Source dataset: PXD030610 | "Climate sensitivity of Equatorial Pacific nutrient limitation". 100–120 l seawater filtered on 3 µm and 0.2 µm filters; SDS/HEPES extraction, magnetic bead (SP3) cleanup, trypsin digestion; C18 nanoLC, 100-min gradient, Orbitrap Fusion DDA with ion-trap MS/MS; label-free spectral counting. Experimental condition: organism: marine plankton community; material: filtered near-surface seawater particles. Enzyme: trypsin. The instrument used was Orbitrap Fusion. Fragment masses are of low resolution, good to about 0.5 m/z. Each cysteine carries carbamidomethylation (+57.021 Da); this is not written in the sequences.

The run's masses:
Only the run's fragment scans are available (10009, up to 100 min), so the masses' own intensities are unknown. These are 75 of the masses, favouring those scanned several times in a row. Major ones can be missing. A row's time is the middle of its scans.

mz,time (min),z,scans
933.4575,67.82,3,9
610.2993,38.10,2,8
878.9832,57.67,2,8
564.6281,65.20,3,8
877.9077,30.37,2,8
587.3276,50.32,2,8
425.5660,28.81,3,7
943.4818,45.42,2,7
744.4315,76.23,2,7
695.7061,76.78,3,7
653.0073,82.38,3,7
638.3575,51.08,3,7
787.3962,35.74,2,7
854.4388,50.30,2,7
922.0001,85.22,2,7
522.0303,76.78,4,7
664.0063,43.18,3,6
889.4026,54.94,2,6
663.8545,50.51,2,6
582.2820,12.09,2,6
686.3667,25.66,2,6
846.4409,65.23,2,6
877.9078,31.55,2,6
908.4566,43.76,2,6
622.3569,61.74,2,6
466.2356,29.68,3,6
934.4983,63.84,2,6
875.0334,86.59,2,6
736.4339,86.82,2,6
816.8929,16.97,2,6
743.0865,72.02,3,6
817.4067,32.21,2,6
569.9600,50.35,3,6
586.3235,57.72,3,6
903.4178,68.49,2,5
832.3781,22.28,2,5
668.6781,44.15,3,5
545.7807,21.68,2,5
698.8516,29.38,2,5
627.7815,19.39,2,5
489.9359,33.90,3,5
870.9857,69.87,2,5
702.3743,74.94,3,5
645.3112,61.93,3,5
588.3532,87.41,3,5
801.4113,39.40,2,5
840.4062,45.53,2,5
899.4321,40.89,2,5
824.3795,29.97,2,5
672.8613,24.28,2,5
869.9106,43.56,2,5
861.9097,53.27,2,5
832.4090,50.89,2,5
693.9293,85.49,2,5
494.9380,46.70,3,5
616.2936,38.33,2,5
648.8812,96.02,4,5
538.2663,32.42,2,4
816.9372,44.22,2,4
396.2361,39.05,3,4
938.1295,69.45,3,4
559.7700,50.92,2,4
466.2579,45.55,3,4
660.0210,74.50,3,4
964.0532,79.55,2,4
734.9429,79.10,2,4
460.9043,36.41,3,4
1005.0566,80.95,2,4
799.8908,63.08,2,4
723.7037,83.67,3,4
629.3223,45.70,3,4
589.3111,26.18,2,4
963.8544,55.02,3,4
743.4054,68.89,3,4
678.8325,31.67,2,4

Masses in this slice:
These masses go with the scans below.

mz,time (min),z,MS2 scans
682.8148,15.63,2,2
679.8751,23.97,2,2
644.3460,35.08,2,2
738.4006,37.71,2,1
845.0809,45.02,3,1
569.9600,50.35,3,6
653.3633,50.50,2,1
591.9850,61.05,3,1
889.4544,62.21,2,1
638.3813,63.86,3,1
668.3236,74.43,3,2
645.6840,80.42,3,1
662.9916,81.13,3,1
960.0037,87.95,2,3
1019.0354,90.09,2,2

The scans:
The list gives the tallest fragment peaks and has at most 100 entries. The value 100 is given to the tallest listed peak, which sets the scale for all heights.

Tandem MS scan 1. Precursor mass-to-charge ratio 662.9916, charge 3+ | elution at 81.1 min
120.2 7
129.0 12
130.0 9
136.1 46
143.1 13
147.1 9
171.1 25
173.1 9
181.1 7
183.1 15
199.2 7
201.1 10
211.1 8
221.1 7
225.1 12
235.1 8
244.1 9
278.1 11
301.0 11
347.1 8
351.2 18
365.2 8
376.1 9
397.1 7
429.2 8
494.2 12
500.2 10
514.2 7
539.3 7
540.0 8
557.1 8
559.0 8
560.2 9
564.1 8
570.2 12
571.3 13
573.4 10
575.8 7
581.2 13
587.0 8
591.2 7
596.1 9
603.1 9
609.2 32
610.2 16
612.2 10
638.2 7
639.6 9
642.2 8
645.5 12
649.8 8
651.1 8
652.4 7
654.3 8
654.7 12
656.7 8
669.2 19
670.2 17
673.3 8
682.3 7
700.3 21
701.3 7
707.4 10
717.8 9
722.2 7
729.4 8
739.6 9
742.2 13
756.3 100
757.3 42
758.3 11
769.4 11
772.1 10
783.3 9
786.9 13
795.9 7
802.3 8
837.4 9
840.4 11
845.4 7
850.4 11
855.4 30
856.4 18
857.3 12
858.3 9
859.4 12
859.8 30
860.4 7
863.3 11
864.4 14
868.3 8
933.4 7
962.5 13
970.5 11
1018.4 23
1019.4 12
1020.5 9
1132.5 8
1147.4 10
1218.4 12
Peptide call: VAVPLGTMAEYVFDESMK - firm
Labelled peaks: 129.0 y1-H2O | 136.1 immonium Y | 143.1 a2 | 147.1 y1 | 171.1 b2 | 183.1 y3²⁺ | 278.1 y2 | 365.2 y3 | 494.2 y4 | 591.2 y5-H2O | 609.2 y5 | 610.2 y5 13C | 756.3 y6 | 757.3 y6 13C | 769.4 b8 | 840.4 b9 | 855.4 y7 | 856.4 y7 13C | 859.8 y15²⁺ | 1018.4 y8 | 1019.4 y8 13C | 1132.5 b11 | 1147.4 y9

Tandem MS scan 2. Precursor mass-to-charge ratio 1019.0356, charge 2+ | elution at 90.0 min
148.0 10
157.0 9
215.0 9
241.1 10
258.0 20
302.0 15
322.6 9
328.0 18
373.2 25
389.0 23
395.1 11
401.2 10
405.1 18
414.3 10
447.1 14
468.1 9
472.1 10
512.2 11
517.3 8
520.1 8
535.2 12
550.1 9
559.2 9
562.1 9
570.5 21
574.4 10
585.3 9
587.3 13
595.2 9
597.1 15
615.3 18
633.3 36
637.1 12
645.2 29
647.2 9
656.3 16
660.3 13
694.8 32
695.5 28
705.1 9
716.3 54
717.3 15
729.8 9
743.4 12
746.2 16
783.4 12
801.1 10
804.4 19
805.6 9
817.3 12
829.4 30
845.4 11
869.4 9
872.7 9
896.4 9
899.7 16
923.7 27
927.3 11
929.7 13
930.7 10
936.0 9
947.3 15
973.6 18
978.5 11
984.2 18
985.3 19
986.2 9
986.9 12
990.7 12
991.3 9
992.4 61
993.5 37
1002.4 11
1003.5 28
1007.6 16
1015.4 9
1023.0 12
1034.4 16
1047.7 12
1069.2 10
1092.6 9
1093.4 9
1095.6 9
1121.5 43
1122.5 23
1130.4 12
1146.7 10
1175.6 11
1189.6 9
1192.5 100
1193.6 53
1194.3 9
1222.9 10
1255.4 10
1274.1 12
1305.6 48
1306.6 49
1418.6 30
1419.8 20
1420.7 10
Peptide call: VDADAFLLAEYIAQQLEK - firm
Labelled peaks: 215.0 b2 | 258.0 a3 or y2-H2O | 373.2 a4 | 389.0 y3 | 401.2 b4 | 472.1 b5 | 517.3 y4 | 645.2 y5 | 716.3 y6 | 717.3 y6 13C | 783.4 y13²⁺ | 817.3 a8 | 829.4 y7 | 845.4 b8 | 992.4 y8 | 993.5 y8 13C | 1121.5 y9 | 1122.5 y9 13C | 1192.5 y10 | 1193.6 y10 13C | 1305.6 y11 | 1306.6 y11 13C | 1418.6 y12 | 1419.8 y12 13C

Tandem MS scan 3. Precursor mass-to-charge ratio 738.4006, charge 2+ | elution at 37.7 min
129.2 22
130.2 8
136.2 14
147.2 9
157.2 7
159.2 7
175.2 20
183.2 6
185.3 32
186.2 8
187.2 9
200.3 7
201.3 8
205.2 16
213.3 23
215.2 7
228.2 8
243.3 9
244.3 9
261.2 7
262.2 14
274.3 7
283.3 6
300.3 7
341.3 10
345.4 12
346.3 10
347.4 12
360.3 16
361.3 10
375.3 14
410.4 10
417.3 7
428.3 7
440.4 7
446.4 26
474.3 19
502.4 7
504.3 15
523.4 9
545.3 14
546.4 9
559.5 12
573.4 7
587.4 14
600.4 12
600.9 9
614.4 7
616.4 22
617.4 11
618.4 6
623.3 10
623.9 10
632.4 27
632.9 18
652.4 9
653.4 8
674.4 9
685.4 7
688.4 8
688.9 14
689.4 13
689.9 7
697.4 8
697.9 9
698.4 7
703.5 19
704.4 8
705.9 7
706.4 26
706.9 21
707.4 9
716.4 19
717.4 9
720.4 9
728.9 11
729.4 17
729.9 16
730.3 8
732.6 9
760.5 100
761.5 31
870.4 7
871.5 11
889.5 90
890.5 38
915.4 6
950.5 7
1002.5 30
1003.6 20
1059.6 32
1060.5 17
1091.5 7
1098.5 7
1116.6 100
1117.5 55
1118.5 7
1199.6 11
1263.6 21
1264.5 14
Peptide call: VLM[+15.9949]GGLEGSAVTAVR - firm
Labelled peaks: 157.2 y1-H2O | 175.2 y1 | 185.3 a2 | 213.3 b2 | 274.3 y2 | 345.4 y3 | 360.3 b3 | 417.3 b4 | 428.3 y4-H2O | 446.4 y4 | 474.3 b5 | 545.3 y5 | 587.4 b6 | 616.4 y6 | 617.4 y6 13C | 632.4 y13²⁺ | 685.4 y7-H2O | 688.4 a7 | 688.9 y14²⁺ | 703.5 y7 | 704.4 y7 13C | 716.4 b7 | 717.4 b7 13C | 729.4 parent-H2O²⁺ | 760.5 y8 | 761.5 y8 13C | 889.5 y9 | 890.5 y9 13C | 1002.5 y10 | 1003.6 y10 13C | 1059.6 y11 | 1060.5 y11 13C | 1116.6 y12 | 1117.5 y12 13C | 1263.6 y13 | 1264.5 y13 13C

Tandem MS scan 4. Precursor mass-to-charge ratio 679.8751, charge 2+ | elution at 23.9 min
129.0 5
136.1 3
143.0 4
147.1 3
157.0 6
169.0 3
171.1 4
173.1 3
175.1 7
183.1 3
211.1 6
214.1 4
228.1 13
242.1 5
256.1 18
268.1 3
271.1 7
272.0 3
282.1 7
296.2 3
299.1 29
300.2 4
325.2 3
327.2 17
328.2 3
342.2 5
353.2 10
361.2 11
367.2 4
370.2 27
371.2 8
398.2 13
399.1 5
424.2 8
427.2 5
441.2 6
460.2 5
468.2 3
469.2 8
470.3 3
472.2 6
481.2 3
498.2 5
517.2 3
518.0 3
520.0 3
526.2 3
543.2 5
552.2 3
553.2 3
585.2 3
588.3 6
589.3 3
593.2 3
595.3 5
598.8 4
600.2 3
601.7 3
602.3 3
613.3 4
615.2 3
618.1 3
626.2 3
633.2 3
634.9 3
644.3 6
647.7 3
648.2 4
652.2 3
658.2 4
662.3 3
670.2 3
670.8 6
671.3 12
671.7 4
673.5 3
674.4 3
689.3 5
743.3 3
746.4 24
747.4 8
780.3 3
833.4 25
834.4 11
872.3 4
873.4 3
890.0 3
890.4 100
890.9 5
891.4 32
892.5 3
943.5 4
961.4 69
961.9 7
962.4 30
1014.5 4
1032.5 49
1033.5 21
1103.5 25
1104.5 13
Peptide call: VGVAAAGSGTQVSVR - firm
Labelled peaks: 129.0 a2 | 157.0 b2 | 175.1 y1 | 228.1 a3 | 256.1 b3 | 299.1 a4 | 327.2 b4 | 361.2 y3 | 370.2 a5 | 398.2 b5 | 441.2 a6 | 460.2 y4 | 469.2 b6 | 470.3 b6 13C | 526.2 b7 | 588.3 y5 | 589.3 y5 13C | 595.3 b8-H2O | 613.3 b8 | 670.2 b9 | 689.3 y6 | 746.4 y7 | 747.4 y7 13C | 833.4 y8 | 834.4 y8 13C | 890.4 y9 | 943.5 y10-H2O | 961.4 y10 | 1014.5 y11-H2O | 1032.5 y11 | 1033.5 y11 13C | 1103.5 y12 | 1104.5 y12 13C

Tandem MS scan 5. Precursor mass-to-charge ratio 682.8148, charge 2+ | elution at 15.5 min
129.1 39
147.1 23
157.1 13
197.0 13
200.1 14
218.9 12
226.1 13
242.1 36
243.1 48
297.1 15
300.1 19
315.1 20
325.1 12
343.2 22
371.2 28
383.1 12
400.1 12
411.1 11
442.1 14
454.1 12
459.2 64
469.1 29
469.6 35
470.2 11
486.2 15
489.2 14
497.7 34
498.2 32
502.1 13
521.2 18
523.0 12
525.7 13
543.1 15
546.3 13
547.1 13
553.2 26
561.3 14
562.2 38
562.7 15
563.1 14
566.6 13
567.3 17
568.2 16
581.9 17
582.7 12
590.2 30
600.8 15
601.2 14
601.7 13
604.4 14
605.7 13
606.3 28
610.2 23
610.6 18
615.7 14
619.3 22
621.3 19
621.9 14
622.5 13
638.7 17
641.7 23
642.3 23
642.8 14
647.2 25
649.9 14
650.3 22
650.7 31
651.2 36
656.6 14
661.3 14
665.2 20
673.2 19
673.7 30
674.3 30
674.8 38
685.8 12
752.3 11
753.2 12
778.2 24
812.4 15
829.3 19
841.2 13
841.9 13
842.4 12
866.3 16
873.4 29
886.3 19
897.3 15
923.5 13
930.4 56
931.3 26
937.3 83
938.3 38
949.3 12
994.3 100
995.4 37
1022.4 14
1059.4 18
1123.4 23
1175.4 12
Peptide call: GALEGPSM[+15.9949]M[+15.9949]PGGTK - firm
Labelled peaks: 129.1 b2 | 147.1 y1 | 242.1 b3 | 343.2 a4 | 371.2 b4 | 459.2 y5 | 469.6 y9²⁺ | 497.7 y10²⁺ | 562.2 y11²⁺ | 606.3 y6 | 673.7 parent-H2O²⁺ | 674.8 parent-NH3²⁺ | 753.2 y7 | 937.3 y9 | 938.3 y9 13C | 994.3 y10 | 995.4 y10 13C | 1123.4 y11

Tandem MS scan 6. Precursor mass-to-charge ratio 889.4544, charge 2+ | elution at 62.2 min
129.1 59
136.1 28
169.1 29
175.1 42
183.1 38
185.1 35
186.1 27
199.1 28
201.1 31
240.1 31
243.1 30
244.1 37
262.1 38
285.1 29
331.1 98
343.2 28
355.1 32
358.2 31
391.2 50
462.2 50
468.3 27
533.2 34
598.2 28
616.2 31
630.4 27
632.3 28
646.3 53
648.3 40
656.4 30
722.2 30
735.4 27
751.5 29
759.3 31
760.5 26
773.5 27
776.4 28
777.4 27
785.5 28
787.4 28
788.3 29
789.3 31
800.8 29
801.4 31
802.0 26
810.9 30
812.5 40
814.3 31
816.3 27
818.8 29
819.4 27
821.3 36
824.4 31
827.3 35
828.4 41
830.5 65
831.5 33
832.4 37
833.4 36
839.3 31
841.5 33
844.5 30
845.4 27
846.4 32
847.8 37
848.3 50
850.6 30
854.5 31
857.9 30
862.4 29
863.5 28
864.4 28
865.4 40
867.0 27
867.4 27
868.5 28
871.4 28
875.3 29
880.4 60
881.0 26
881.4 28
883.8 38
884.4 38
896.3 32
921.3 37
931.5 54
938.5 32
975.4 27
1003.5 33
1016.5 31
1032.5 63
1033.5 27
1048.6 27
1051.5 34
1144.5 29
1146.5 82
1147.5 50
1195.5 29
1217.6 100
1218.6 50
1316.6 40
Peptide call: AVCMVANTTAIAEALSR - firm
Labelled peaks: 175.1 y1 | 262.1 y2 | 331.1 b3 | 462.2 b4 | 632.3 b6 | 646.3 y6 | 759.3 y7 | 830.5 y8 | 831.5 y8 13C | 880.4 parent-H2O²⁺ | 931.5 y9 | 1032.5 y10 | 1033.5 y10 13C | 1146.5 y11 | 1147.5 y11 13C | 1217.6 y12 | 1218.6 y12 13C | 1316.6 y13

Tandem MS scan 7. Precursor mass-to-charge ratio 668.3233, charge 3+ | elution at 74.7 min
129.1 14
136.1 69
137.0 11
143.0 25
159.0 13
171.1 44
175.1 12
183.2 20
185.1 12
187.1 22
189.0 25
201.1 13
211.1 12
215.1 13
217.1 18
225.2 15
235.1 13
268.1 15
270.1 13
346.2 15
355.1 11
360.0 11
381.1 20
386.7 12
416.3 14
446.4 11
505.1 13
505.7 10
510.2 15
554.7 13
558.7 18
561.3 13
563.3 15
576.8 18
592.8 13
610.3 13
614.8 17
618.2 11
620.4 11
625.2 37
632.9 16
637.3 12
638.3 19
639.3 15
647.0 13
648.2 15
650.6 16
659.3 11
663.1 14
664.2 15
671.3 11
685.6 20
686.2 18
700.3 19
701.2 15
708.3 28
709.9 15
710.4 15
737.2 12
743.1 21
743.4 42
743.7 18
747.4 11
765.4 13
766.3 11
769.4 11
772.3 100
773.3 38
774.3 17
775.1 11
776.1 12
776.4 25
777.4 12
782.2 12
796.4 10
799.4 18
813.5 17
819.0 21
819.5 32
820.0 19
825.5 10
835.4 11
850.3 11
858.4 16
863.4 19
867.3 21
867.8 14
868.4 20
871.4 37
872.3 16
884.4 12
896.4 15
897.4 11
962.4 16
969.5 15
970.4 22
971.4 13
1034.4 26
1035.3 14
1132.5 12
Relative to scan 1, this peptide measures about 16.00 Da heavier. Recurring here: that scan's b2, b8 and b11. Shifted by that mass: that scan's y3 to 381.1, y4 to 510.2, y5 to 625.2, y6 to 772.3, y7 to 871.4.
Peptide call: VAVPLGTMAEYVFDESM[+15.9949]K - firm
Labelled peaks: 129.1 y1-H2O | 136.1 immonium Y | 143.0 a2 | 171.1 b2 | 270.1 b3 | 381.1 y3 | 510.2 y4 | 625.2 y5 | 638.3 b7 | 747.4 b14²⁺ | 769.4 b8 | 772.3 y6 | 773.3 y6 13C | 819.0 y14²⁺ | 867.3 y15²⁺ | 871.4 y7 | 872.3 y7 13C | 969.5 b10 | 1034.4 y8 | 1035.3 y8 13C | 1132.5 b11

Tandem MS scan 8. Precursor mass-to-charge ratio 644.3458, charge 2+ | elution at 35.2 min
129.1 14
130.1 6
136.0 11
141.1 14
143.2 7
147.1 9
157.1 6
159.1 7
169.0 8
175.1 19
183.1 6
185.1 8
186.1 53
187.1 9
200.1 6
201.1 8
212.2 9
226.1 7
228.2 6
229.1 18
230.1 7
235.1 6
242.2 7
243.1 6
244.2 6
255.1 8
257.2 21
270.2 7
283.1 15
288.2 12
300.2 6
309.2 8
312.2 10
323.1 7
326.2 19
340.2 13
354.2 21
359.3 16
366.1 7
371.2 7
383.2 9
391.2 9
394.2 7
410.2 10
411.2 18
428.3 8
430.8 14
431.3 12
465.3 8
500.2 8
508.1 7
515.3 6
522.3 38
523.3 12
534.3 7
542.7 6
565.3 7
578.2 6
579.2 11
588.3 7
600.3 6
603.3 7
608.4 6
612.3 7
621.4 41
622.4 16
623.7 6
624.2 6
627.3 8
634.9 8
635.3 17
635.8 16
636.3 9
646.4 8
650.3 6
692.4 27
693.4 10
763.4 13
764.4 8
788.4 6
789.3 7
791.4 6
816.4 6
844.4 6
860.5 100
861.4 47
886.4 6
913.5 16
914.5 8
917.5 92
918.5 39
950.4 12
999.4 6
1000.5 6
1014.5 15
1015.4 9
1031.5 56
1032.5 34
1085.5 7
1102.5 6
Peptide call: GGAANGPAAVYAIR - firm
Labelled peaks: 136.0 immonium Y | 157.1 y1-H2O | 175.1 y1 | 186.1 b3 | 229.1 a4 | 257.2 b4 | 270.2 y2-H2O | 288.2 y2 | 354.2 b5-NH3 | 359.3 y3 | 371.2 b5 | 410.2 b6-H2O | 411.2 b6-NH3 | 428.3 b6 | 430.8 y8²⁺ | 522.3 y4 | 523.3 y4 13C | 578.2 b8-H2O | 579.2 b8-NH3 | 603.3 y5-H2O | 621.4 y5 | 622.4 y5 13C | 635.3 parent-H2O²⁺ | 650.3 b9-NH3 | 692.4 y6 | 693.4 y6 13C | 763.4 y7 | 764.4 y7 13C | 860.5 y8 | 861.4 y8 13C | 917.5 y9 | 918.5 y9 13C | 1000.5 b12 | 1031.5 y10 | 1032.5 y10 13C | 1102.5 y11

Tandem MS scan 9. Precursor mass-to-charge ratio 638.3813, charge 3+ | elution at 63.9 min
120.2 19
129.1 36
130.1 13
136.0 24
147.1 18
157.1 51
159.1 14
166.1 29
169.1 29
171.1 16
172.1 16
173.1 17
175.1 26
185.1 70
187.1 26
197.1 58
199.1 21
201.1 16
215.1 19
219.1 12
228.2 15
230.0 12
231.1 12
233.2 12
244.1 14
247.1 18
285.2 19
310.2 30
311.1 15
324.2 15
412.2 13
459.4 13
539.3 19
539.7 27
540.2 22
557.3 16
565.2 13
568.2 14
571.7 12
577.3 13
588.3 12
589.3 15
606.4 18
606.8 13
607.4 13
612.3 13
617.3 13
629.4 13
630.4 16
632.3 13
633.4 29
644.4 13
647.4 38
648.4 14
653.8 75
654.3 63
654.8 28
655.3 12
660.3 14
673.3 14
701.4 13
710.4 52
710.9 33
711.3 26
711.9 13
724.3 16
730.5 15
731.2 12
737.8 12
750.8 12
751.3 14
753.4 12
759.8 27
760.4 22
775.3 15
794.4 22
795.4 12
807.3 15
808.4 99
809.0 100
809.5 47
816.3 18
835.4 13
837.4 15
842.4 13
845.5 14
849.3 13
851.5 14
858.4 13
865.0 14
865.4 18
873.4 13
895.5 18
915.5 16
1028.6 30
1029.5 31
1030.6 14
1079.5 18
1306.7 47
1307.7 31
Peptide call: AIIPVLPGKETFPYVLR - firm
Labelled peaks: 120.2 immonium F | 136.0 immonium Y | 157.1 a2 or y1-H2O | 175.1 y1 | 185.1 b2 | 577.3 y15³⁺ or y9²⁺ | 589.3 b6-H2O | 629.4 y5-H2O | 630.4 y5-NH3 | 647.4 y5 | 648.4 y5 13C | 653.8 y11²⁺ | 710.4 y12²⁺ | 759.8 y13²⁺ | 794.4 y6 | 795.4 y6 13C | 809.0 y14²⁺ | 865.0 y15²⁺ | 895.5 y7 | 1306.7 y11 | 1307.7 y11 13C

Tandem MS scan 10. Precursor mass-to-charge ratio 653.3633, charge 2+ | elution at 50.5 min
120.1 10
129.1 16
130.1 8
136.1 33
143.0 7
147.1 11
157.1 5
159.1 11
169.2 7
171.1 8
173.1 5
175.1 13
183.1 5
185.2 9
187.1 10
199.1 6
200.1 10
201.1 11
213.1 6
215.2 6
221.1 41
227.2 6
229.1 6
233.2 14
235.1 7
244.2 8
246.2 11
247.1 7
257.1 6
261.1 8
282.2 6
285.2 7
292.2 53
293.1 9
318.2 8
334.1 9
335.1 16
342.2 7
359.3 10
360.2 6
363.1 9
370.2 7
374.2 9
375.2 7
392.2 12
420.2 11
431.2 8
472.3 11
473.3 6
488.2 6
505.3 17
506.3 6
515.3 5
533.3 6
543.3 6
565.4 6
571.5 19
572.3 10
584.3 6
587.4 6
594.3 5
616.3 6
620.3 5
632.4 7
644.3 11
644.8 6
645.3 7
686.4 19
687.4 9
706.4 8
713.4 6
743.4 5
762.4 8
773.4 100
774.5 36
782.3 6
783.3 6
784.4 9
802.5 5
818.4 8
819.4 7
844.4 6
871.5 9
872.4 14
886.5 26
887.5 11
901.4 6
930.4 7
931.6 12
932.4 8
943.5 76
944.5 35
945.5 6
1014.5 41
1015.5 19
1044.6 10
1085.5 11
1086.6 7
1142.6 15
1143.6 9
Peptide call: YGAAGISDVLIAR - firm
Labelled peaks: 157.1 y1-H2O | 175.1 y1 | 221.1 b2 | 229.1 y2-NH3 | 246.2 y2 | 292.2 b3 | 335.1 a4 | 342.2 y3-NH3 | 359.3 y3 | 363.1 b4 | 392.2 a5 | 420.2 b5 | 472.3 y4 | 505.3 a6 | 515.3 b6-H2O | 533.3 b6 | 571.5 y5 | 620.3 b7 | 644.3 parent-H2O²⁺ | 686.4 y6 | 687.4 y6 13C | 773.4 y7 | 774.5 y7 13C | 886.5 y8 | 887.5 y8 13C | 943.5 y9 | 944.5 y9 13C | 1014.5 y10 | 1015.5 y10 13C | 1085.5 y11 | 1086.6 y11 13C | 1142.6 y12 | 1143.6 y12 13C

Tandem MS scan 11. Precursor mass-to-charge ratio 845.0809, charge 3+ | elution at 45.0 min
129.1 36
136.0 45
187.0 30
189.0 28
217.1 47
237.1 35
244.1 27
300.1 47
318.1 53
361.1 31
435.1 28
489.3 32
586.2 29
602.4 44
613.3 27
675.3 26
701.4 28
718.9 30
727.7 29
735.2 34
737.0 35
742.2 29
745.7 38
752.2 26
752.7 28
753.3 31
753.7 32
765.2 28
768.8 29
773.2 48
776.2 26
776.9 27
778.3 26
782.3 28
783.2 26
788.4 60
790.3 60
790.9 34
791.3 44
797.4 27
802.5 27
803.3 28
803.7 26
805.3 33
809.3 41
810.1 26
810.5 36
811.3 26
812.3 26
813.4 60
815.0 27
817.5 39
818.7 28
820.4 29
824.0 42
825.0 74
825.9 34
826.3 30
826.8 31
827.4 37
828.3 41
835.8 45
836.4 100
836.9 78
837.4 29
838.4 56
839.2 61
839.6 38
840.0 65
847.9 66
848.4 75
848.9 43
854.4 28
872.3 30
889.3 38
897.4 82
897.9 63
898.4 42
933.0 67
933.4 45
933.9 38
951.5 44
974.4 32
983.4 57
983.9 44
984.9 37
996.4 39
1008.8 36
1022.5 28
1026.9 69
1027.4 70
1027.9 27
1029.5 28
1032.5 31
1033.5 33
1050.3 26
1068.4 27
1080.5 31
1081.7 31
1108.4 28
Peptide call: SETYSTAVDGQTNVEIHVLQGER - firm
Labelled peaks: 136.0 immonium Y | 189.0 a2 | 217.1 b2 | 318.1 b3 | 361.1 y3 | 489.3 y4 | 602.4 y5 | 701.4 y6 | 790.3 y14²⁺ | 820.4 y7-H2O | 838.4 y7 | 847.9 y15²⁺ | 897.4 y16²⁺ | 933.0 y17²⁺ | 951.5 y8 | 983.9 y18²⁺ | 1026.9 y19²⁺ | 1080.5 y9 | 1108.4 y20²⁺

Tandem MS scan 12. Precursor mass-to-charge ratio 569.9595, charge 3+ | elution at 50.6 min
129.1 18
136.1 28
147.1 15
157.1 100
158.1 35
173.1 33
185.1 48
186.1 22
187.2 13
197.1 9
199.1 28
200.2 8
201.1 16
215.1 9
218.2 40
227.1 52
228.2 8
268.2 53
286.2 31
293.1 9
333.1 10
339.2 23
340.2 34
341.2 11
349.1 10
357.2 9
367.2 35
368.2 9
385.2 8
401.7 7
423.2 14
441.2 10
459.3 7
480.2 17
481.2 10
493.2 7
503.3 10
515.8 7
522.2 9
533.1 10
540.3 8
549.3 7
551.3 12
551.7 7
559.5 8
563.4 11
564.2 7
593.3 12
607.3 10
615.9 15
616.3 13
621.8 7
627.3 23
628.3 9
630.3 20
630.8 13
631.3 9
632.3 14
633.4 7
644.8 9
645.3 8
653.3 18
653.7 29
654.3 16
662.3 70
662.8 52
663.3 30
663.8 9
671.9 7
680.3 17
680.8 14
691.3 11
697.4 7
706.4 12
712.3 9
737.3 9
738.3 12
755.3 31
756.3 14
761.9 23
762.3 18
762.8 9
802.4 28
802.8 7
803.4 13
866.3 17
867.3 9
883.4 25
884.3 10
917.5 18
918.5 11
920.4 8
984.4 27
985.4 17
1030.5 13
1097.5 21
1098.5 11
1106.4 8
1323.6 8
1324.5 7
Peptide call: unknown

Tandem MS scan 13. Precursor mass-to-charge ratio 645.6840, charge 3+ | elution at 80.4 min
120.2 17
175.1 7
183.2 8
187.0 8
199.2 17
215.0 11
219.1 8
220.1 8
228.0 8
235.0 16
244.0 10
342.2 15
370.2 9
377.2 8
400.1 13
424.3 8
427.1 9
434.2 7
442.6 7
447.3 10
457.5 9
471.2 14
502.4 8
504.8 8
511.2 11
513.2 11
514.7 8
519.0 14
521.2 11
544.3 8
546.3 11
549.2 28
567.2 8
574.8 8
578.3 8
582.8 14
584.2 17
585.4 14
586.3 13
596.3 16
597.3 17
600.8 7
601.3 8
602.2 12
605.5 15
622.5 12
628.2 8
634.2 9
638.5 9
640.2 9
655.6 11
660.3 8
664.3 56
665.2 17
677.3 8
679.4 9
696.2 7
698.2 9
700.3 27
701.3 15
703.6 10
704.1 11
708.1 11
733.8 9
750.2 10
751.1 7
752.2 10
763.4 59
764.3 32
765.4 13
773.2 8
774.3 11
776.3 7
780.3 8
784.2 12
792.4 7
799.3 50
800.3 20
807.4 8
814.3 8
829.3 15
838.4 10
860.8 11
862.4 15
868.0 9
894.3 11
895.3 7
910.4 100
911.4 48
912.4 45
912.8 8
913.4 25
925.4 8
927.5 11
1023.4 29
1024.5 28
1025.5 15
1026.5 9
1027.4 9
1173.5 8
Peptide call: DVNKQDVLLFVDNIFR - firm
Labelled peaks: 120.2 immonium F | 175.1 y1 | 187.0 a2 | 215.0 b2 | 400.1 b7²⁺ | 513.2 b9²⁺ | 549.2 y4 | 567.2 b5-H2O | 664.3 y5 | 665.2 y5 13C | 700.3 b6 | 701.3 b6 13C | 763.4 y6 | 764.3 y6 13C | 799.3 b7 | 800.3 b7 13C | 807.4 b14²⁺ | 910.4 y7 | 911.4 y7 13C | 1023.4 y8

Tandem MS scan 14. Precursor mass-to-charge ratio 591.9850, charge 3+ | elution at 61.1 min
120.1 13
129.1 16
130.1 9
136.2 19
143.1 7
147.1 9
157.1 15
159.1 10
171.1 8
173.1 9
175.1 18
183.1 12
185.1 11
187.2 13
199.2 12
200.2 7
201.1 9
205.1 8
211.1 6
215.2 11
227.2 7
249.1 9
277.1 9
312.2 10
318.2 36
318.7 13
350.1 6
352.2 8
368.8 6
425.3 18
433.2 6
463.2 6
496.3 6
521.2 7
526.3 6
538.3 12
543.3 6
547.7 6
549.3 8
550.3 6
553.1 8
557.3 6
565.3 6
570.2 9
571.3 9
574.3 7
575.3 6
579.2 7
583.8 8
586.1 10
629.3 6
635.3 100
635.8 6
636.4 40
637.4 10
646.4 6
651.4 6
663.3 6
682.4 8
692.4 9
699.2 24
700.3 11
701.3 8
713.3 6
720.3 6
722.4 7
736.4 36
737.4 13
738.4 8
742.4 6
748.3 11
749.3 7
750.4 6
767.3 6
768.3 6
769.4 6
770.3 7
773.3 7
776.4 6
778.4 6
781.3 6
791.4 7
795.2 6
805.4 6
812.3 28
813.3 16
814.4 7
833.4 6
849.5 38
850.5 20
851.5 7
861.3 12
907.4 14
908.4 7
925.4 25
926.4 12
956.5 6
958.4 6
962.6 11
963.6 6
Peptide call: M[+15.9949]GFAM[+15.9949]ELILTPIIHR - firm
Labelled peaks: 120.1 immonium F | 175.1 y1 | 205.1 b2 | 312.2 y2 | 318.2 y5²⁺ | 352.2 b3 | 425.3 y3 or y7²⁺ | 463.2 b8²⁺ | 538.3 y4 | 570.2 b5 or b10²⁺ | 586.1 parent-H2O³⁺ | 635.3 y5 | 699.2 b6 | 700.3 b6 13C | 736.4 y6 | 737.4 y6 13C | 812.3 b7 | 813.3 b7 13C | 849.5 y7 | 850.5 y7 13C | 907.4 b8-H2O | 908.4 b8-H2O 13C | 925.4 b8 | 926.4 b8 13C | 962.6 y8 | 963.6 y8 13C

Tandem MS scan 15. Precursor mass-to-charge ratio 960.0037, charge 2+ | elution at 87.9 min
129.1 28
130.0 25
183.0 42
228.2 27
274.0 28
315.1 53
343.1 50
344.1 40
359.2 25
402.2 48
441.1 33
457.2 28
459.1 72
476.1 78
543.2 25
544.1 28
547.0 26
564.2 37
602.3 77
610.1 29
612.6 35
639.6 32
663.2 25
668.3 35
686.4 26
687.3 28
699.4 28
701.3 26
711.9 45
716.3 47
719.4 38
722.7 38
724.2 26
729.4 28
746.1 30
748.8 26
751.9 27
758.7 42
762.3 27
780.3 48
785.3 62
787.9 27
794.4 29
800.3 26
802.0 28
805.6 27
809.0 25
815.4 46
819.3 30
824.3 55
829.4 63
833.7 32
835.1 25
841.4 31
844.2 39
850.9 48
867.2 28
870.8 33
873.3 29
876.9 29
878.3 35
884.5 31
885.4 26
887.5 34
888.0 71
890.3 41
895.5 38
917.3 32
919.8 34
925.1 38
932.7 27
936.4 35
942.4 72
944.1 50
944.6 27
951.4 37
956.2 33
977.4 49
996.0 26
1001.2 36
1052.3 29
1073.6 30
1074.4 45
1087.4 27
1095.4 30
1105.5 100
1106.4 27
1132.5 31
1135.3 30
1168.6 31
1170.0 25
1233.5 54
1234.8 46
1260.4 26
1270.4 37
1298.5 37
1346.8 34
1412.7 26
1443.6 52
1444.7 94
Peptide call: WSSDPIQYILNSLSPAK - firm
Labelled peaks: 129.1 y1-H2O | 274.0 b2 | 315.1 y3 | 343.1 b3-H2O | 402.2 y4 | 476.1 b4 | 602.3 y6 | 716.3 y7 | 829.4 y8 | 942.4 y9 | 977.4 b8 | 1087.4 y10-H2O | 1105.5 y10 | 1106.4 y10 13C | 1233.5 y11 | 1346.8 y12 | 1443.6 y13

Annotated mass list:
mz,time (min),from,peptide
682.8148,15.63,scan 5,GALEGPSM[+15.9949]M[+15.9949]PGGTK
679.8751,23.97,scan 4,VGVAAAGSGTQVSVR
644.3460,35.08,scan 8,GGAANGPAAVYAIR
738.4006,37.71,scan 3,VLM[+15.9949]GGLEGSAVTAVR
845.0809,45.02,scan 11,SETYSTAVDGQTNVEIHVLQGER
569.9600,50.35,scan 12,unknown
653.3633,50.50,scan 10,YGAAGISDVLIAR
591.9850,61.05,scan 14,M[+15.9949]GFAM[+15.9949]ELILTPIIHR
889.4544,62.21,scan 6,AVCMVANTTAIAEALSR
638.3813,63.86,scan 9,AIIPVLPGKETFPYVLR
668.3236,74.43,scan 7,VAVPLGTMAEYVFDESM[+15.9949]K
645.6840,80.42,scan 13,DVNKQDVLLFVDNIFR
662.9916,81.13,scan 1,VAVPLGTMAEYVFDESMK
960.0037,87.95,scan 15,WSSDPIQYILNSLSPAK
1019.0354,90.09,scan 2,VDADAFLLAEYIAQQLEK